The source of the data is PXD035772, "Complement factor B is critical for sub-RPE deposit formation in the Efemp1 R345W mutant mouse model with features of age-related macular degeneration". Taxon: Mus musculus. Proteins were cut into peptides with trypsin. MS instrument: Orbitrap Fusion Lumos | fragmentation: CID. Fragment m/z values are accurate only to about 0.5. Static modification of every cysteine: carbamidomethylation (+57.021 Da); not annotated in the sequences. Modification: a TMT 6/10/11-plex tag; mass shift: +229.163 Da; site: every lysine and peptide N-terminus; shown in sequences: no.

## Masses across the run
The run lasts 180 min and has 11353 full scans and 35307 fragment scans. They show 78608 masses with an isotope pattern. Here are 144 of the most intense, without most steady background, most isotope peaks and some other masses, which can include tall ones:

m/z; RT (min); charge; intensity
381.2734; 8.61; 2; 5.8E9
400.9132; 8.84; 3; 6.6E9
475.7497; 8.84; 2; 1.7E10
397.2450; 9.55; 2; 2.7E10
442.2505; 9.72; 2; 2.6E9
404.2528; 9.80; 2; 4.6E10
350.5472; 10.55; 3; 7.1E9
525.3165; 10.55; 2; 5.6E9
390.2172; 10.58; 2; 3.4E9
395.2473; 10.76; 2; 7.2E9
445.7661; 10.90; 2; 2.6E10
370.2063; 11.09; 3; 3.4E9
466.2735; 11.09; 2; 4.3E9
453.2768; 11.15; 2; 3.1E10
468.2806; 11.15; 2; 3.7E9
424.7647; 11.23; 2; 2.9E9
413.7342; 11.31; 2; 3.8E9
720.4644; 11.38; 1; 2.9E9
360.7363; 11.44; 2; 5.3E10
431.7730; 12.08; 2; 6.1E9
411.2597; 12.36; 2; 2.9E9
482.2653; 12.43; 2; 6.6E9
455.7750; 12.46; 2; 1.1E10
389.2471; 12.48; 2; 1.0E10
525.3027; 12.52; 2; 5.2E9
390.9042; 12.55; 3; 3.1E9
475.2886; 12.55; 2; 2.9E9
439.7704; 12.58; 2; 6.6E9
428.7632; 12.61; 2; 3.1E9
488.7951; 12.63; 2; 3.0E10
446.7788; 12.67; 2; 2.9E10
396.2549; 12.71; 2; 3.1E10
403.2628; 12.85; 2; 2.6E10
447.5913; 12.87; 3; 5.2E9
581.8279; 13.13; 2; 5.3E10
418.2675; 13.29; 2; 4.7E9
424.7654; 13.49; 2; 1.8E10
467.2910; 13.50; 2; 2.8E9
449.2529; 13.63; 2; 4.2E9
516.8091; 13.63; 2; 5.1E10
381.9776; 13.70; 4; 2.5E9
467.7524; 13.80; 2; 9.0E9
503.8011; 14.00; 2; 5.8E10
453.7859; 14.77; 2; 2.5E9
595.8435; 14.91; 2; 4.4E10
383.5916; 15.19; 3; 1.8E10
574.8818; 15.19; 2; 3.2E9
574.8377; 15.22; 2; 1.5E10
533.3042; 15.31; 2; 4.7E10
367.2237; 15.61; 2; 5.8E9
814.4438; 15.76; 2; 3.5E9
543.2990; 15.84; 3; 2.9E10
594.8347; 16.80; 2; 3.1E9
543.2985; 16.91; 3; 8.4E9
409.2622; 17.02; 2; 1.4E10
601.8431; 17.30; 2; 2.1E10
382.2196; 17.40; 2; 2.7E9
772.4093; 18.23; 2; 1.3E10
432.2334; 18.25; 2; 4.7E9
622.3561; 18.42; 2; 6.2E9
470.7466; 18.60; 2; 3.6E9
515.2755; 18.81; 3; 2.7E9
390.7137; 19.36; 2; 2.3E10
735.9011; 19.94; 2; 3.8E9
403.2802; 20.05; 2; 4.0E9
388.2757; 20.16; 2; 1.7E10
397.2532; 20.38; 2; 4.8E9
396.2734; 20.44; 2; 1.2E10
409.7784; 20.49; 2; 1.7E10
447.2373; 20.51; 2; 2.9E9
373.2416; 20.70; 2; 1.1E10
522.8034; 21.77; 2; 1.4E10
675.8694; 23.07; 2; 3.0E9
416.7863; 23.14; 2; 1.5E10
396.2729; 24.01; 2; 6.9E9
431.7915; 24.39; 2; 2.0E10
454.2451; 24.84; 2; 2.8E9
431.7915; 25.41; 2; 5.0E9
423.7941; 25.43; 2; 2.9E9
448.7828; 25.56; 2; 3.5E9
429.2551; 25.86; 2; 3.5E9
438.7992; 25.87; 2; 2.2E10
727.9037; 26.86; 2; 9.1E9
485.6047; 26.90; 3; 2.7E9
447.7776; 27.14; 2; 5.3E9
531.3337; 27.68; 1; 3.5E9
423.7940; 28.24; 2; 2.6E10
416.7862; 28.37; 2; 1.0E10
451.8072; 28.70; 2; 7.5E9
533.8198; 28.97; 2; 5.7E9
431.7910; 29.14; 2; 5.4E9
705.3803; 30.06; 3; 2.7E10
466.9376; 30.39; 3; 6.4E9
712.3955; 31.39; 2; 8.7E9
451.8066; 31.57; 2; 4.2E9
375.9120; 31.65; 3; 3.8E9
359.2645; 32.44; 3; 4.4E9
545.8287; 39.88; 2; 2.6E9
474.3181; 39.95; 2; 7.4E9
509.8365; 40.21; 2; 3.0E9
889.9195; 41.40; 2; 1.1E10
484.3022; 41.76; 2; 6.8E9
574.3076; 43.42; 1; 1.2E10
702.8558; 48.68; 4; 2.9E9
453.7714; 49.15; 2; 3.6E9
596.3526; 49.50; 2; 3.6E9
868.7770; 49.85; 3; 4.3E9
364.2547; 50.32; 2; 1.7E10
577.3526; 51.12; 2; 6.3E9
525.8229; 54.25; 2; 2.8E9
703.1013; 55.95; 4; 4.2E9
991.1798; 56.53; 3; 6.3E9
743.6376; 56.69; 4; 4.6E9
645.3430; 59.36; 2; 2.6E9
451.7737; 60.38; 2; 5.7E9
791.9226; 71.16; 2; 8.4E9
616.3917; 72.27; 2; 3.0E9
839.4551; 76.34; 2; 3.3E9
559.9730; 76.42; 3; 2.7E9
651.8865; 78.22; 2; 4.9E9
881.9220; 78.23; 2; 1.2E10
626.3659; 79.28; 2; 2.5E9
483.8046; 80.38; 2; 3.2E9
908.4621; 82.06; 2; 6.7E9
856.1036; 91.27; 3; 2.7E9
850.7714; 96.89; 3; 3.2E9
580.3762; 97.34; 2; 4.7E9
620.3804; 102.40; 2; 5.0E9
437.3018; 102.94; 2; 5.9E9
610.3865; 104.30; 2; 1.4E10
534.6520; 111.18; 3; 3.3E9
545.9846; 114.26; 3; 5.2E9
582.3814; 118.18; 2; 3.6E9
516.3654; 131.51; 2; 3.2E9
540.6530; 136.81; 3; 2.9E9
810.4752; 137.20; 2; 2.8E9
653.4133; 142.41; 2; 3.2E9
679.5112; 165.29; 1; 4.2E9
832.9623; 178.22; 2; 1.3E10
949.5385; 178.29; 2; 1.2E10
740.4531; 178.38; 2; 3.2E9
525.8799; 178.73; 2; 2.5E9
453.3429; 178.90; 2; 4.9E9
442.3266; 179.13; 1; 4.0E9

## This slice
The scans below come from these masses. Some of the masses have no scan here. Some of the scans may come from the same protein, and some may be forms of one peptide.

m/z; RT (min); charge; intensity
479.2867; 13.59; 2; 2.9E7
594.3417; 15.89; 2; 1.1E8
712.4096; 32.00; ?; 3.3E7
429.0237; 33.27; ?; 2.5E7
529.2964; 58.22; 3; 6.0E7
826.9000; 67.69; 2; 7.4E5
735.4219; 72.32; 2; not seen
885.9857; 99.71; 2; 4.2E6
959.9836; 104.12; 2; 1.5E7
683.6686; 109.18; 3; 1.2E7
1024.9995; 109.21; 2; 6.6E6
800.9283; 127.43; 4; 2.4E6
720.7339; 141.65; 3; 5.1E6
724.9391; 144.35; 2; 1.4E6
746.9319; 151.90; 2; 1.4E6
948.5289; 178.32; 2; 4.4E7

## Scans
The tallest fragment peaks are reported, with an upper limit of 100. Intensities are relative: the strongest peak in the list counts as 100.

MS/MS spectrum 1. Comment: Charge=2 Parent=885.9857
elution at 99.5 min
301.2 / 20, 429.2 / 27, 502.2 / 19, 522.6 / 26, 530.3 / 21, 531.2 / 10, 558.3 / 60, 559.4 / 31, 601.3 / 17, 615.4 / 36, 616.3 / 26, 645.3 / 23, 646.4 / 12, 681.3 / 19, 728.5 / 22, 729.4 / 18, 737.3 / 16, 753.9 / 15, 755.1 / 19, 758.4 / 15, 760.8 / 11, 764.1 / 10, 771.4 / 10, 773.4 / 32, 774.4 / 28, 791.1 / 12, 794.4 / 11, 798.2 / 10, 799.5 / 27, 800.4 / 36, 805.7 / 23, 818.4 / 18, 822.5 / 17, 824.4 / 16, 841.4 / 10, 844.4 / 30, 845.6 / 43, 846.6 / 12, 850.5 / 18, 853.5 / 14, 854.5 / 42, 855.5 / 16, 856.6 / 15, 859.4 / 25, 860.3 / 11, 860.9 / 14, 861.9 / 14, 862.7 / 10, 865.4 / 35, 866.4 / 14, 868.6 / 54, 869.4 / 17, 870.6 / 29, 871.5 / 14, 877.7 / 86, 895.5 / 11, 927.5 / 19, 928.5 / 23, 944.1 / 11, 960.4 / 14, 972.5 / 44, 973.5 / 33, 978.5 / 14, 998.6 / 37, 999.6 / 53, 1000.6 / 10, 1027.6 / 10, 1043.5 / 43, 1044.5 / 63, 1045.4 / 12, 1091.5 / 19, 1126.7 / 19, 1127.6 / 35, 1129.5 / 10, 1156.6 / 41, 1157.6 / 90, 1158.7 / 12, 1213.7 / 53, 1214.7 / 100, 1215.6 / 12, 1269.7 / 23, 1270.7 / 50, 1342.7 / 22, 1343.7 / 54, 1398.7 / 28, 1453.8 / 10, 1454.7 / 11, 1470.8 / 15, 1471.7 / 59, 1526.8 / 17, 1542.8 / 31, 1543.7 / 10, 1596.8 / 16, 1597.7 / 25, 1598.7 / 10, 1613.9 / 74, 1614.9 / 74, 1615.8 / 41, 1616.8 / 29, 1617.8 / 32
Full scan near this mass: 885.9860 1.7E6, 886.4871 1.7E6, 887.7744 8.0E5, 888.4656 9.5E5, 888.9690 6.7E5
Best candidate: AQESQAQAILQQAR
Conf.: near certain
Fragment matches:
- 502.2: y4+
- 615.4: y5+
- 728.5: y6+
- 799.5: y7+
- 927.5: y8+
- 998.6: y9+
- 1126.7: y10+
- 1213.7: y11+
- 1342.7: y12+
- 1470.8: y13+
- 301.2: b1+
- 429.2: b2+
- 558.3: b3+
- 645.3: b4+
- 773.4: b5+
- 844.4: b6+
- 972.5: b7+
- 1043.5: b8+
- 1156.6: b9+
- 1269.7: b10+
- 1596.8: b13+
- 1453.8: y13-NH3+
- 530.3: a3+
- 646.4: b4+ iso1
- 973.5: b7+ iso1

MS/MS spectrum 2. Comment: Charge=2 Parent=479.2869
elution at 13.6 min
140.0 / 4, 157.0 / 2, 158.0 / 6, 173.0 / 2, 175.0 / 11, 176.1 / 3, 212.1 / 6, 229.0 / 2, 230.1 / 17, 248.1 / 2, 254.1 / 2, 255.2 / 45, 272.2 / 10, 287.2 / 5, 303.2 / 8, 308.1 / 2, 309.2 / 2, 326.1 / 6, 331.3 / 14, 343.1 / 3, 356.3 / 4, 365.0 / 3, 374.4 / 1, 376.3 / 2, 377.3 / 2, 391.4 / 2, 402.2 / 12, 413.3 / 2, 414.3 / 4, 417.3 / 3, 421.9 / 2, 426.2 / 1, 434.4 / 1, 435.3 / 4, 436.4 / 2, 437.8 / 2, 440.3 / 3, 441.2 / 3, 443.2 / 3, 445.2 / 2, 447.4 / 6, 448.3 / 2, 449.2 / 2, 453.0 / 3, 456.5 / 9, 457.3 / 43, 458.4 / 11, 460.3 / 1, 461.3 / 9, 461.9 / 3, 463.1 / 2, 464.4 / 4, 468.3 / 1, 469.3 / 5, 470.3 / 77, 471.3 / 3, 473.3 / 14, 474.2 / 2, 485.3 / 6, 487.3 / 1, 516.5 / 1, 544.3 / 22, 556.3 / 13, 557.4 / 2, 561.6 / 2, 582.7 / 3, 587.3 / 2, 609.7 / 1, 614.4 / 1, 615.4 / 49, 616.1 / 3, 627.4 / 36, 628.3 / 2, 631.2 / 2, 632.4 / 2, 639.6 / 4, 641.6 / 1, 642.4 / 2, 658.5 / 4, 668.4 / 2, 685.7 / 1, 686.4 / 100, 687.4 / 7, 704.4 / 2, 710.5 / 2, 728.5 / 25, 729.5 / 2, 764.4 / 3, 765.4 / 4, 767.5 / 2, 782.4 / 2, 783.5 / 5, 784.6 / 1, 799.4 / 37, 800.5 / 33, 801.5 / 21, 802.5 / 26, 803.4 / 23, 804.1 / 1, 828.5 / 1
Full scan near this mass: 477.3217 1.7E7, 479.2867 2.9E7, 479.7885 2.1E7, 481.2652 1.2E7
Best candidate: TPGAAVGR
Conf.: toss-up
Could also be: SANLAPR (long shot)
Different peptides fit this precursor.
Fragment matches (first sequence):
- 175.0: y1+
- 402.2: y4+
- 473.3: y5+
- 627.4: y7+
- 485.3: b3+
- 556.3: b4+
- 783.5: b7+
- 765.4: b7-H2O+
- 303.2: a1+
- 457.3: a3+
- 331.3: y3+ or b1+
- 470.3: prec-H2O++
- 474.2: y5+ iso1
- 557.4: b4+ iso1
- 628.3: y7+ iso1
- 784.6: b7+ iso1

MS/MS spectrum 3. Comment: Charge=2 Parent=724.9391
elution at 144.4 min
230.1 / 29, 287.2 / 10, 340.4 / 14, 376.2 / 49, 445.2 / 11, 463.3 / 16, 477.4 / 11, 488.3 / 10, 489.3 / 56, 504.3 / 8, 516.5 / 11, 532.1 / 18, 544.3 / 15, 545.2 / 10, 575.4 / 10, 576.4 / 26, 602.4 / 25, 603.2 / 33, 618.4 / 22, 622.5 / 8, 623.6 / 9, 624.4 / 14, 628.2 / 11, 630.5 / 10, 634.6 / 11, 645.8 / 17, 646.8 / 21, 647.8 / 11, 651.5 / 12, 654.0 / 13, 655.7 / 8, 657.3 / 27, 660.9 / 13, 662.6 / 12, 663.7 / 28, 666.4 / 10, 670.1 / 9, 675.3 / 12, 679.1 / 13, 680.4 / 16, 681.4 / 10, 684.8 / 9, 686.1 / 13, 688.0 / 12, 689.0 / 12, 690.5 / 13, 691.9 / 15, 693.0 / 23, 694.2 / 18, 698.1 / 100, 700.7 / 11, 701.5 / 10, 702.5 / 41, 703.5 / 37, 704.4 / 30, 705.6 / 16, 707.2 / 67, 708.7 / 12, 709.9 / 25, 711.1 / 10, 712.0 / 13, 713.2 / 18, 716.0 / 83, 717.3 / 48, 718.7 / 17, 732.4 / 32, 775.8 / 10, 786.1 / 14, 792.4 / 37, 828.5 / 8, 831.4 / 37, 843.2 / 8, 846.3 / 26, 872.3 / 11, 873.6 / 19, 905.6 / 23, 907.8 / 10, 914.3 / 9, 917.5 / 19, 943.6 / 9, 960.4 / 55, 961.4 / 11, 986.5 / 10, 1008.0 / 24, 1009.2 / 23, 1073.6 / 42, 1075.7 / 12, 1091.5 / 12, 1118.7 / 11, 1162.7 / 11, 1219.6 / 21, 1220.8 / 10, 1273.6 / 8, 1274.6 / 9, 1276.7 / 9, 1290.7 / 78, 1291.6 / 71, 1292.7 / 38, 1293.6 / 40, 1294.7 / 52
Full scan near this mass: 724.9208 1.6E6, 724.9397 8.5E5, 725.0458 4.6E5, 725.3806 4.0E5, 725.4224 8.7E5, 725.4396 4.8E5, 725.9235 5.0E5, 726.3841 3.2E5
Best candidate: TNVLSELSK
Conf.: very likely
Fragment matches:
- 376.2: y1+
- 463.3: y2+
- 576.4: y3+
- 792.4: y5+
- 905.6: y6+
- 1118.7: y8+
- 445.2: b2+
- 544.3: b3+
- 986.5: b7+
- 1073.6: b8+
- 716.0: prec-H2O++

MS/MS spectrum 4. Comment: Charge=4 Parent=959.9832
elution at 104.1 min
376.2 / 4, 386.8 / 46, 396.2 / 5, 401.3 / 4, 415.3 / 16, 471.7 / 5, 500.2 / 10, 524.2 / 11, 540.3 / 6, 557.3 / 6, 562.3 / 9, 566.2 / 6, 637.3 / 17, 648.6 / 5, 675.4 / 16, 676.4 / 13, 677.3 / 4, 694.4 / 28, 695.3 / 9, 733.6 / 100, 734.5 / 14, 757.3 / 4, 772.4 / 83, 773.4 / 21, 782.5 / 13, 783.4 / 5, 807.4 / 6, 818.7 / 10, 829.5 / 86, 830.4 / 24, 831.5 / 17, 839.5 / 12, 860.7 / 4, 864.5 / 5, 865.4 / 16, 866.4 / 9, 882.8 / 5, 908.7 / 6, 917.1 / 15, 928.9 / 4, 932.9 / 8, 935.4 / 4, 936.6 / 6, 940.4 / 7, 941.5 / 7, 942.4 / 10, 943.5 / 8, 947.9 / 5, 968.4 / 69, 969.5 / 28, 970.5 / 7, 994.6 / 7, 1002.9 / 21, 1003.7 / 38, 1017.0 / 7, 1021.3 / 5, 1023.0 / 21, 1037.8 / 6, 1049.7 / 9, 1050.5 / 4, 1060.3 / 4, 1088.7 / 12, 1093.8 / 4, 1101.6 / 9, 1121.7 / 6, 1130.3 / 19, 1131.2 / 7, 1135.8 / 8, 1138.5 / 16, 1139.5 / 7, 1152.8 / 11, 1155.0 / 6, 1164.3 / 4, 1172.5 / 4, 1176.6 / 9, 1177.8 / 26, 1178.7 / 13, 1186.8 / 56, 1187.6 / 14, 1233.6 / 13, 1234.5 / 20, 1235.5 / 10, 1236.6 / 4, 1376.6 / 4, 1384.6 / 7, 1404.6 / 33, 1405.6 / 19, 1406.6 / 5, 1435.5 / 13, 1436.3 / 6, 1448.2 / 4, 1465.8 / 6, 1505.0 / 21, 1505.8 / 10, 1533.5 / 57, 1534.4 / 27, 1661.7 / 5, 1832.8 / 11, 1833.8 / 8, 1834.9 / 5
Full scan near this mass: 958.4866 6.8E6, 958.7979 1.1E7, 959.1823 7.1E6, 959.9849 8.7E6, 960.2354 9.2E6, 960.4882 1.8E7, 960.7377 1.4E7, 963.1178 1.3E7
Best candidate: GNVGPQGEP(+15.99)GPP(+15.99)GQQGNP(+15.99)GAQGLP(+15.99)GPQGAIGPP(+15.99)GEK
Conf.: likely
Could also be: GNVGPQGEP(+15.99)GP(+15.99)PGQQGNP(+15.99)GAQGLP(+15.99)GPQGAIGPP(+15.99)GEK (long shot)
The doubt is over which residue is modified.
Fragment matches (first sequence):
- 376.2: y1+
- 562.3: y3+
- 675.4: y4+
- 772.4: y5+
- 386.8: y5++
- 829.5: y6+
- 415.3: y6++
- 942.4: y7+
- 1465.8: y13+
- 733.6: y13++
- 818.7: y15++
- 1002.9: y19++
- 1060.3: y20++
- 1088.7: y21++
- 1152.8: y22++
- 1435.5: y28++
- 401.3: b2+
- 500.2: b3+
- 557.3: b4+
- 782.5: b6+
- 839.5: b7+
- 968.4: b8+
- 1138.5: b10+
- 1661.7: b15+
- 1832.8: b17+
- 1101.6: b21++
- 1130.3: b22++
- 1186.8: b23++
- 1448.2: b29++
- 1505.0: b30++
- 1533.5: b31++
- 540.3: b4-NH3+
- 637.3: b5-NH3+
- 1177.8: b23-H2O++
- 773.4: y5+ iso1
- 783.4: b6+ iso1
- 830.4: y6+ iso1
- 943.5: y7+ iso1
- 969.5: b8+ iso1
- 1139.5: b10+ iso1
- 1833.8: b17+ iso1

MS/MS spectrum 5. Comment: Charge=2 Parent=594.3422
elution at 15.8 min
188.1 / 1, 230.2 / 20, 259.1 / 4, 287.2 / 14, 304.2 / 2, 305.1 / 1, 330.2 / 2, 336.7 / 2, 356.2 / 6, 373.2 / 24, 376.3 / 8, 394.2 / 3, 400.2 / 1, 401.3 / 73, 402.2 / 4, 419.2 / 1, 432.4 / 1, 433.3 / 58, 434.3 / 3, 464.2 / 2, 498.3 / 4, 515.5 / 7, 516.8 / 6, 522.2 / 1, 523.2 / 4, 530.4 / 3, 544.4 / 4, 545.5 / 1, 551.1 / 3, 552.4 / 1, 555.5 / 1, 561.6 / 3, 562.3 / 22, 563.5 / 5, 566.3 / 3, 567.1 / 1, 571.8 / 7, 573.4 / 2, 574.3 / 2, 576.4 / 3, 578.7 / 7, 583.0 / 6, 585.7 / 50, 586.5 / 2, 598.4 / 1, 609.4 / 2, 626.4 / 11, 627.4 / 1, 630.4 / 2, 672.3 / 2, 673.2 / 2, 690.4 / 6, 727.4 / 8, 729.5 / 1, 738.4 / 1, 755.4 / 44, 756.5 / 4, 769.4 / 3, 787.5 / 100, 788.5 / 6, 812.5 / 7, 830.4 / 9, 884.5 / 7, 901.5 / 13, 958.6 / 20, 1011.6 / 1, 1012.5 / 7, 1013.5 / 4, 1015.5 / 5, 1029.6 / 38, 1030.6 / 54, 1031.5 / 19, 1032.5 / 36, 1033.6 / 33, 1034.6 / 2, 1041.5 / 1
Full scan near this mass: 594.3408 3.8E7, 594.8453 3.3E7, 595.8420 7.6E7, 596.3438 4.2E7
Best candidate: GNPQEGK
Conf.: near certain
Fragment matches:
- 376.3: y1+
- 433.3: y2+
- 562.3: y3+
- 690.4: y4+
- 787.5: y5+
- 901.5: y6+
- 287.2: b1+
- 401.3: b2+
- 498.3: b3+
- 626.4: b4+
- 755.4: b5+
- 812.5: b6+
- 544.4: y3-H2O+
- 769.4: y5-H2O+
- 884.5: y6-NH3+
- 609.4: b4-NH3+
- 259.1: a1+
- 373.2: a2+
- 727.4: a5+
- 585.7: prec-H2O++
- 402.2: b2+ iso1
- 434.3: y2+ iso1
- 545.5: y3-H2O+ iso1
- 627.4: b4+ iso1
- 756.5: b5+ iso1
- 788.5: y5+ iso1

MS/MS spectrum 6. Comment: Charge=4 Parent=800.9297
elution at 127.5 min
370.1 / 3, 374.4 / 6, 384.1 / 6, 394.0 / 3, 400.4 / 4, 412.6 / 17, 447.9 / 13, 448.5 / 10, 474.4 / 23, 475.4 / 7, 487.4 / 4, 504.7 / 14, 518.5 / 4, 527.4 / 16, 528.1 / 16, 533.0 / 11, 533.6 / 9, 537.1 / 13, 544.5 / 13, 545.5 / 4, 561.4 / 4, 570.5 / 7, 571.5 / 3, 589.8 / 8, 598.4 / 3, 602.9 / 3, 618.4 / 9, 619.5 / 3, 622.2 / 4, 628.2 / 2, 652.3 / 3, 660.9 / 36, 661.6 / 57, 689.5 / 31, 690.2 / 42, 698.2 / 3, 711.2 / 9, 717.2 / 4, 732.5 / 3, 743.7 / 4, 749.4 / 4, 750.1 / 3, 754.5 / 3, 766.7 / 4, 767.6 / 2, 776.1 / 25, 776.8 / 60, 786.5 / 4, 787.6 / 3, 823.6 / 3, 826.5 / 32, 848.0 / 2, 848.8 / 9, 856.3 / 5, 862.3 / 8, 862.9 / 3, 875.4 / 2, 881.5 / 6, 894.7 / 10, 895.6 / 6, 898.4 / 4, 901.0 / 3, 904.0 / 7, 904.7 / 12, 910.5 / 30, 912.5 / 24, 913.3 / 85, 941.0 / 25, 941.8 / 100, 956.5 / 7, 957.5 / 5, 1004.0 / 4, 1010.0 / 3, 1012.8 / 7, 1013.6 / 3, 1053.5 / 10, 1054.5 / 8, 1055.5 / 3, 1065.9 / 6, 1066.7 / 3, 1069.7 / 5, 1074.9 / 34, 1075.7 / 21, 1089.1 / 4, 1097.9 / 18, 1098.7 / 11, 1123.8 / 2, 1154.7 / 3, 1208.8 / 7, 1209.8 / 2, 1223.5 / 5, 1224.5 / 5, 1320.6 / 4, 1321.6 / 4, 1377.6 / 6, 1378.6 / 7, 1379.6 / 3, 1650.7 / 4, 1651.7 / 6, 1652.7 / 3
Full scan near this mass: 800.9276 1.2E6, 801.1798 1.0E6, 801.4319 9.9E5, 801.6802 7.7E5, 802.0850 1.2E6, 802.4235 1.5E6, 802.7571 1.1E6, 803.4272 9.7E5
Best candidate: GLP(+15.99)GP(+15.99)VGALGLKGSEGPP(+15.99)GPP(+15.99)GPAGSP(+15.99)GER
Conf.: likely
Fragment matches:
- 474.4: y4+
- 561.4: y5+
- 618.4: y6+
- 689.5: y7+
- 786.5: y8+
- 956.5: y10+
- 1053.5: y11+
- 527.4: y11++
- 660.9: y14++
- 1377.6: y15+
- 1650.7: y18+
- 400.4: b2+
- 570.5: b4+
- 910.5: b8+
- 776.1: b12++
- 912.5: b15++
- 941.0: b16++
- 1074.9: b19++
- 475.4: y4+ iso1
- 571.5: b4+ iso1
- 619.5: y6+ iso1
- 957.5: y10+ iso1
- 1054.5: y11+ iso1

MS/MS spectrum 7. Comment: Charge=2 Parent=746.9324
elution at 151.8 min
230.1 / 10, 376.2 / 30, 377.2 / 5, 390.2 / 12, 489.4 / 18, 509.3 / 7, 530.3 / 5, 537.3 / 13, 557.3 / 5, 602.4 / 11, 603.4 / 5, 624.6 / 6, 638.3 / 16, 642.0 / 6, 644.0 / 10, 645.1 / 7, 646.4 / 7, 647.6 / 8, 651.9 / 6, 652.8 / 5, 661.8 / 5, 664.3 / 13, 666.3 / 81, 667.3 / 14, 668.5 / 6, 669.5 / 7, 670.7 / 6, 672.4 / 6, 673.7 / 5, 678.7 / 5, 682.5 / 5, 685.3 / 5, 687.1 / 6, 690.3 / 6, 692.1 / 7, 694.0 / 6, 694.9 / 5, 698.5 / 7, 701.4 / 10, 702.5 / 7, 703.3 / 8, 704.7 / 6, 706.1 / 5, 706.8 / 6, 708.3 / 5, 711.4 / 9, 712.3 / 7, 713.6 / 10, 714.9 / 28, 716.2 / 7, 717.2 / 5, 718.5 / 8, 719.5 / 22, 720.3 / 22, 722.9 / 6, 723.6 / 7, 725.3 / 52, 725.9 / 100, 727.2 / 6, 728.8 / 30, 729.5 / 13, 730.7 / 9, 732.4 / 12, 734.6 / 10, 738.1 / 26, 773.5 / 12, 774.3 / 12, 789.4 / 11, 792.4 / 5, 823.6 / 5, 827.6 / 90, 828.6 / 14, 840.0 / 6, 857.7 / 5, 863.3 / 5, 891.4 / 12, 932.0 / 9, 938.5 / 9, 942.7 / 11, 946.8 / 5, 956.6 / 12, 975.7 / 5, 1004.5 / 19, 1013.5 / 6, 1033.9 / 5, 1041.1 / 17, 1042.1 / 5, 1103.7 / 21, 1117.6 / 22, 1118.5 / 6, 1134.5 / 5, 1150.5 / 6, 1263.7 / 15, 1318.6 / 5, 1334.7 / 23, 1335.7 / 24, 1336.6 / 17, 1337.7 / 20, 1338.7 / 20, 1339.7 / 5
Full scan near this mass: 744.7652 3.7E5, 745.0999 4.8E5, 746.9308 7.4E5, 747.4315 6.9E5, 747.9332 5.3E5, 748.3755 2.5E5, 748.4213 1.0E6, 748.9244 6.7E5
Best candidate: CFEPQLLK
Conf.: near certain
Fragment matches:
- 376.2: y1+
- 489.4: y2+
- 602.4: y3+
- 827.6: y5+
- 956.6: y6+
- 1103.7: y7+
- 390.2: b1+
- 537.3: b2+
- 666.3: b3+
- 891.4: b5+
- 1004.5: b6+
- 1117.6: b7+
- 509.3: a2+
- 638.3: a3+
- 738.1: prec-H2O++
- 377.2: y1+ iso1
- 603.4: y3+ iso1
- 667.3: b3+ iso1
- 828.6: y5+ iso1
- 1118.5: b7+ iso1

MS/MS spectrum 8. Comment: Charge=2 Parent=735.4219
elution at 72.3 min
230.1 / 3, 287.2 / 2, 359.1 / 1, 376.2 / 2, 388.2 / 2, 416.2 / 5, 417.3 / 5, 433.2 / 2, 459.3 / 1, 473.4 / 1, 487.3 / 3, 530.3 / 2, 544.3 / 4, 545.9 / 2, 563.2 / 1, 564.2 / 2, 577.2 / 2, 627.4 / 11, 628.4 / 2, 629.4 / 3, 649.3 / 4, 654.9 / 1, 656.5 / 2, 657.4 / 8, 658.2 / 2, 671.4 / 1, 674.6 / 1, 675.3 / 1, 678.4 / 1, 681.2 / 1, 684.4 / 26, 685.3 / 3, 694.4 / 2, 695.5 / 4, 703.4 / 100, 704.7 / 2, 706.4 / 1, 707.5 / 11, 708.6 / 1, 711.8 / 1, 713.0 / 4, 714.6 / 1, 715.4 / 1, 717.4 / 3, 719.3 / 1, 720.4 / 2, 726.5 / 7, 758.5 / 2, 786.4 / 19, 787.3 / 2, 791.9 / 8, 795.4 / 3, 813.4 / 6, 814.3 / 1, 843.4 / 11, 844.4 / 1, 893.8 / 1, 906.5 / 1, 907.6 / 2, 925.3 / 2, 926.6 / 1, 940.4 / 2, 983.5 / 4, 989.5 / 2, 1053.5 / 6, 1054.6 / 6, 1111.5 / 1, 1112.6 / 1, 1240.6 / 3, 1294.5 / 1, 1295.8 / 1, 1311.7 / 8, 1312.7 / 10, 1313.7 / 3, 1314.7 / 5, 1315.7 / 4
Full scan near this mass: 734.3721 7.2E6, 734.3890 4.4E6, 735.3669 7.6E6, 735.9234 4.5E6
Best candidate: GEAGLEGPPGK
Conf.: near certain
Fragment matches:
- 376.2: y1+
- 433.2: y2+
- 627.4: y4+
- 684.4: y5+
- 813.4: y6+
- 983.5: y8+
- 287.2: b1+
- 416.2: b2+
- 487.3: b3+
- 544.3: b4+
- 657.4: b5+
- 786.4: b6+
- 843.4: b7+
- 795.4: y6-H2O+
- 388.2: a2+
- 629.4: a5+
- 758.5: a6+
- 726.5: prec-H2O++
- 628.4: y4+ iso1
- 658.2: b5+ iso1
- 685.3: y5+ iso1
- 787.3: b6+ iso1
- 814.3: y6+ iso1
- 844.4: b7+ iso1

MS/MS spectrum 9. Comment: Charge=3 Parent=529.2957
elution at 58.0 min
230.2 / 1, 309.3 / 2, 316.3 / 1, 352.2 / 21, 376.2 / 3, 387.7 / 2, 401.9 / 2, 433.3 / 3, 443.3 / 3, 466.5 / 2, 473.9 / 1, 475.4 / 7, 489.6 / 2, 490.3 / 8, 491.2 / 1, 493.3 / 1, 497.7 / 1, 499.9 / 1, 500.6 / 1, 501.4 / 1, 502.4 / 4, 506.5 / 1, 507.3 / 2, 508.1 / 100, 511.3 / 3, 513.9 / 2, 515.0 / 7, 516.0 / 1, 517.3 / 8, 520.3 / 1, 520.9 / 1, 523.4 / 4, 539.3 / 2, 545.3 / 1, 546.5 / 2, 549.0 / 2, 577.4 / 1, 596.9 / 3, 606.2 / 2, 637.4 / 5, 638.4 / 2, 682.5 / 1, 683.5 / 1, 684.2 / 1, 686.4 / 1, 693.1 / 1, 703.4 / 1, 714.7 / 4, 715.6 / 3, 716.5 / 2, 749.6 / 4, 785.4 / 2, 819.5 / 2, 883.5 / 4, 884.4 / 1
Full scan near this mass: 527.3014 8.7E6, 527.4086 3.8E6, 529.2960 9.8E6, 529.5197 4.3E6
Best candidate: RTTDVM(+15.99)FGGK
Conf.: near certain
Fragment matches:
- 376.2: y1+
- 433.3: y2+
- 490.3: y3+
- 637.4: y4+
- 883.5: y6+
- 352.2: b4++
- 401.9: b5++
- 475.4: b6++
- 596.9: b9-H2O++
- 491.2: y3+ iso1
- 638.4: y4+ iso1
- 884.4: y6+ iso1

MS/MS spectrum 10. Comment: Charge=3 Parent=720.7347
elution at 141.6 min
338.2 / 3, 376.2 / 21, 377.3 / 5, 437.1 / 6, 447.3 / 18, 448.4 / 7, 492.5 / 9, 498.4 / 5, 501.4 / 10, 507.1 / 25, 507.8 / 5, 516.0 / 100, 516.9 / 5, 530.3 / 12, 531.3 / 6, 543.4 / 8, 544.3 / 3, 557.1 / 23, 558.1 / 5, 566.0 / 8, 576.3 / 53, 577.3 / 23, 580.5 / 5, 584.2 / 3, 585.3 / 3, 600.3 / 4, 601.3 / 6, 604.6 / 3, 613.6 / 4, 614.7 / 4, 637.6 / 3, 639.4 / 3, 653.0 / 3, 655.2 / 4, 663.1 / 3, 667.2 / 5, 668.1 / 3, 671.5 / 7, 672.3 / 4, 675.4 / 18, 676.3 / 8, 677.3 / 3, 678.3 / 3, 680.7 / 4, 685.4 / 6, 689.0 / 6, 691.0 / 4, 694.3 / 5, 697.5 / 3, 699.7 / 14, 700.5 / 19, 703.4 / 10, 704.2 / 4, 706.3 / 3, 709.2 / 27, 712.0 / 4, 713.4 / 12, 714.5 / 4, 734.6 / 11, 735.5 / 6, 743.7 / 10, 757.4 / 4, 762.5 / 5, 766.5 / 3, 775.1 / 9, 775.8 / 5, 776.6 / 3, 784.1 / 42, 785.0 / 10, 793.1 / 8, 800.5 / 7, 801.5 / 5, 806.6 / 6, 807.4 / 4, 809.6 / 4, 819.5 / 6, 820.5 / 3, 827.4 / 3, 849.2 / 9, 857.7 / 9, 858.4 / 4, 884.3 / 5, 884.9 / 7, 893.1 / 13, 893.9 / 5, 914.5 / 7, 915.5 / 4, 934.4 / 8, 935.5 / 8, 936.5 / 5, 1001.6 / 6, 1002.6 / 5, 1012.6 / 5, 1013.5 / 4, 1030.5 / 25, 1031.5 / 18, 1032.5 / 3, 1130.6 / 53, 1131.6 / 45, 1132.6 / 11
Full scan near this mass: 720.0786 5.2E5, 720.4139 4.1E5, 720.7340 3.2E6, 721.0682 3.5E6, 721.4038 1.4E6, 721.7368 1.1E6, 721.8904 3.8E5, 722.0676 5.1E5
Best candidate: SLLGLSNSEPNGSVEAK
Conf.: near certain
Fragment matches:
- 376.2: y1+
- 447.3: y2+
- 576.3: y3+
- 675.4: y4+
- 762.5: y5+
- 819.5: y6+
- 1030.5: y8+
- 516.0: y8++
- 543.4: b3+
- 600.3: b4+
- 713.4: b5+
- 800.5: b6+
- 914.5: b7+
- 1001.6: b8+
- 501.4: b8++
- 1130.6: b9+
- 566.0: b9++
- 699.7: b12++
- 743.7: b13++
- 793.1: b14++
- 893.1: b16++
- 492.5: b8-H2O++
- 734.6: b13-H2O++
- 784.1: b14-H2O++
- 377.3: y1+ iso1
- 448.4: y2+ iso1
- 544.3: b3+ iso1
- 577.3: y3+ iso1
- 676.3: y4+ iso1
- 714.5: b5+ iso1
- 820.5: y6+ iso1
- 1002.6: b8+ iso1
- 1031.5: y8+ iso1
- 1131.6: b9+ iso1

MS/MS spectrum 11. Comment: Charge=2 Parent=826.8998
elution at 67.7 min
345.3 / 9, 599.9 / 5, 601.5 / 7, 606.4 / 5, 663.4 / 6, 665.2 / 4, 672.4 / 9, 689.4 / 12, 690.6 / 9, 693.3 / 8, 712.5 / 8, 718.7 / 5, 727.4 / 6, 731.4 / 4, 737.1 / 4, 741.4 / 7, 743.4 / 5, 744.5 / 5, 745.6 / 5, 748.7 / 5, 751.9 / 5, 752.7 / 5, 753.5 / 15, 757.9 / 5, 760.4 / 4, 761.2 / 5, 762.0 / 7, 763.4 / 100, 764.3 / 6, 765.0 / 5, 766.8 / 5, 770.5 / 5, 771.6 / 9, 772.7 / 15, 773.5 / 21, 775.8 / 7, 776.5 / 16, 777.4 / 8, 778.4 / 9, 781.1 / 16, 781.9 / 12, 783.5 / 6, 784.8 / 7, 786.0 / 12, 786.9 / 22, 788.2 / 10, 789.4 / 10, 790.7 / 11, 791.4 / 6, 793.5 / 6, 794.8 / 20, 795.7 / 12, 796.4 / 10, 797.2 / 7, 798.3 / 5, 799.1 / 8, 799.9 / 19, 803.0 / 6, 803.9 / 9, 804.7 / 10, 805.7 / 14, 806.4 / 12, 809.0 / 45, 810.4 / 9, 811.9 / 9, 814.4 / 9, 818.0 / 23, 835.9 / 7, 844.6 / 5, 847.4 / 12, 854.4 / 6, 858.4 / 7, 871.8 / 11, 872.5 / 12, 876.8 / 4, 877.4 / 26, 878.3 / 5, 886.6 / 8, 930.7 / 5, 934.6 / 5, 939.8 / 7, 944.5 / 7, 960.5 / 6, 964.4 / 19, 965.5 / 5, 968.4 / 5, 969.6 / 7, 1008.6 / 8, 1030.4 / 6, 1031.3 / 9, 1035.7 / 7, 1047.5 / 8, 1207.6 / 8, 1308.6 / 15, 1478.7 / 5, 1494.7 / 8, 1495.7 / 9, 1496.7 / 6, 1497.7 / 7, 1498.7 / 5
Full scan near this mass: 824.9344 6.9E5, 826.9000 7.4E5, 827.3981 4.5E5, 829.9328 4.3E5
Best candidate: DTCSLASPASVCR
Conf.: near certain
Fragment matches:
- 689.4: y6+
- 776.5: y7+
- 847.4: y8+
- 960.5: y9+
- 1047.5: y10+
- 1207.6: y11+
- 1308.6: y12+
- 345.3: b1+
- 606.4: b3+
- 693.3: b4+
- 806.4: b5+
- 877.4: b6+
- 964.4: b7+
- 1478.7: b12+
- 665.2: a4+
- 778.4: a5+
- 818.0: prec-H2O++
- 777.4: y7+ iso1
- 878.3: b6+ iso1
- 965.5: b7+ iso1

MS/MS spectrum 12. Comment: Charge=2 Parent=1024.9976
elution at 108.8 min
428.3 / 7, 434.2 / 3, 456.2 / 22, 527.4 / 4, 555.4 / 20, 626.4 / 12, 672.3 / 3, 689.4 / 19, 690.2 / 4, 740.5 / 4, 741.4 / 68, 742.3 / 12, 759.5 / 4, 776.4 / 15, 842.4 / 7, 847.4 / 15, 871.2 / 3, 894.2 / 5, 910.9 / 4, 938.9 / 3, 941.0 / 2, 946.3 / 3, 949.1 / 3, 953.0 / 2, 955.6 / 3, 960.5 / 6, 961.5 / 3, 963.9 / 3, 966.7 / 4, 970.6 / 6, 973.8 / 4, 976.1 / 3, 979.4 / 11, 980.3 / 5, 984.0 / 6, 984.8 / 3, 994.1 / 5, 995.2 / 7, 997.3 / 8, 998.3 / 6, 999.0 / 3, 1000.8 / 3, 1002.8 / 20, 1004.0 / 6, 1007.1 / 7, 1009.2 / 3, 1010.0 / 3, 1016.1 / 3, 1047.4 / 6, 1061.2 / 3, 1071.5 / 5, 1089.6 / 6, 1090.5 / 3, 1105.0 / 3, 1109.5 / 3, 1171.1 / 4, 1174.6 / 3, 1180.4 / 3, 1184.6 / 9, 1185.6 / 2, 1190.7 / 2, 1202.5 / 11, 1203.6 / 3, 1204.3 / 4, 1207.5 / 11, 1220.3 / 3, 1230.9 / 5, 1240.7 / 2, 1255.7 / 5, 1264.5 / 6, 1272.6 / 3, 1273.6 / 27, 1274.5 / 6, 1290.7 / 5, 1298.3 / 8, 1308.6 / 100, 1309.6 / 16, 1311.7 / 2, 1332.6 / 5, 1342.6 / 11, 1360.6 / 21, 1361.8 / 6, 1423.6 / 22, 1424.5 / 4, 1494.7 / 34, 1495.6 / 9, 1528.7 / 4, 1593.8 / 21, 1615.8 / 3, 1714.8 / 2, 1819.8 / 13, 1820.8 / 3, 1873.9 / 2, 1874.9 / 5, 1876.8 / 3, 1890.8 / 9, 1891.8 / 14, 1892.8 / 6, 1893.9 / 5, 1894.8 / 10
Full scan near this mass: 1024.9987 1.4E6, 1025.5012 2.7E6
Relative to scan 11, the neutral mass is about 396.20 Da heavier. Recurring here: that scan's y6+, y7+, y8+, y9+, y10+, y11+ and y12+. Moved by the same mass: that scan's b1+ to 741.4 (b5+ here), b4+ to 1089.6 (b8+ here), b5+ to 1202.5 (b9+ here), b6+ to 1273.6 (b10+ here), b7+ to 1360.6 (b11+ here).
Best candidate: PEVADTCSLASPASVCR
Conf.: near certain
Fragment matches:
- 434.2: y3+
- 689.4: y6+
- 776.4: y7+
- 847.4: y8+
- 960.5: y9+
- 1047.4: y10+
- 1207.5: y11+
- 1308.6: y12+
- 1423.6: y13+
- 1494.7: y14+
- 1593.8: y15+
- 456.2: b2+
- 555.4: b3+
- 626.4: b4+
- 741.4: b5+
- 842.4: b6+
- 1089.6: b8+
- 1202.5: b9+
- 1273.6: b10+
- 1360.6: b11+
- 1528.7: b13+
- 1615.8: b14+
- 1714.8: b15+
- 1874.9: b16+
- 672.3: y6-NH3+
- 1290.7: y12-H2O+
- 1071.5: b8-H2O+
- 1184.6: b9-H2O+
- 1255.7: b10-H2O+
- 1342.6: b11-H2O+
- 428.3: a2+
- 527.4: a3+
- 1174.6: a9+
- 1332.6: a11+
- 1016.1: prec-H2O++
- 690.2: y6+ iso1
- 742.3: b5+ iso1
- 961.5: y9+ iso1
- 1090.5: b8+ iso1
- 1185.6: b9-H2O+ iso1
- 1203.6: b9+ iso1
- 1274.5: b10+ iso1
- 1309.6: y12+ iso1
- 1361.8: b11+ iso1
- 1424.5: y13+ iso1
- 1495.6: y14+ iso1

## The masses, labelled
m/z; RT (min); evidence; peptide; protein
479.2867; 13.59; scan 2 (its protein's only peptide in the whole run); TPGAAVGR (uncertain); Fblim1, if the peptide is right (rests on one peptide)
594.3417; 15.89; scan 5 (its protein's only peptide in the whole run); GNPQEGK; Slc44a2 (rests on one peptide)
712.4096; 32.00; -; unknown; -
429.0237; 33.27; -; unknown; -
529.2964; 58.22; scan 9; RTTDVM(+15.99)FGGK; Ahcyl1
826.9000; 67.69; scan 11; DTCSLASPASVCR; Lta4h
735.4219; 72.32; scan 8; GEAGLEGPPGK; Col5a1
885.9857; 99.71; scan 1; AQESQAQAILQQAR; Col5a1
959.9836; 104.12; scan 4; GNVGPQGEP(+15.99)GPP(+15.99)GQQGNP(+15.99)GAQGLP(+15.99)GPQGAIGPP(+15.99)GEK (uncertain); Col5a1, if the peptide is right
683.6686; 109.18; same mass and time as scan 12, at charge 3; PEVADTCSLASPASVCR; Lta4h
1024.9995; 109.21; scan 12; PEVADTCSLASPASVCR; Lta4h
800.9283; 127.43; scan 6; GLP(+15.99)GP(+15.99)VGALGLKGSEGPP(+15.99)GPP(+15.99)GPAGSP(+15.99)GER (uncertain); Col5a1, if the peptide is right
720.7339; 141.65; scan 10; SLLGLSNSEPNGSVEAK; Strn3
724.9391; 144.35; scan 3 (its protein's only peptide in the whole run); TNVLSELSK; Poc5 (rests on one peptide)
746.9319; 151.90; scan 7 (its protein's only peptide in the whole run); CFEPQLLK; F12 (rests on one peptide)
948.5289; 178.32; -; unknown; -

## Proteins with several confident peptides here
- Scans 1 and 8: 2 peptides of Collagen alpha-1(V) chain (Col5a1, O88207). These scans cover residues 541-554 and 1411-1421 of its 1838 residues. Scans 4 and 6 may belong here too.
- Scans 11 and 12: 2 peptides of Leukotriene A-4 hydrolase (Lta4h, P24527). These scans cover residues 2-18 of its 611 residues.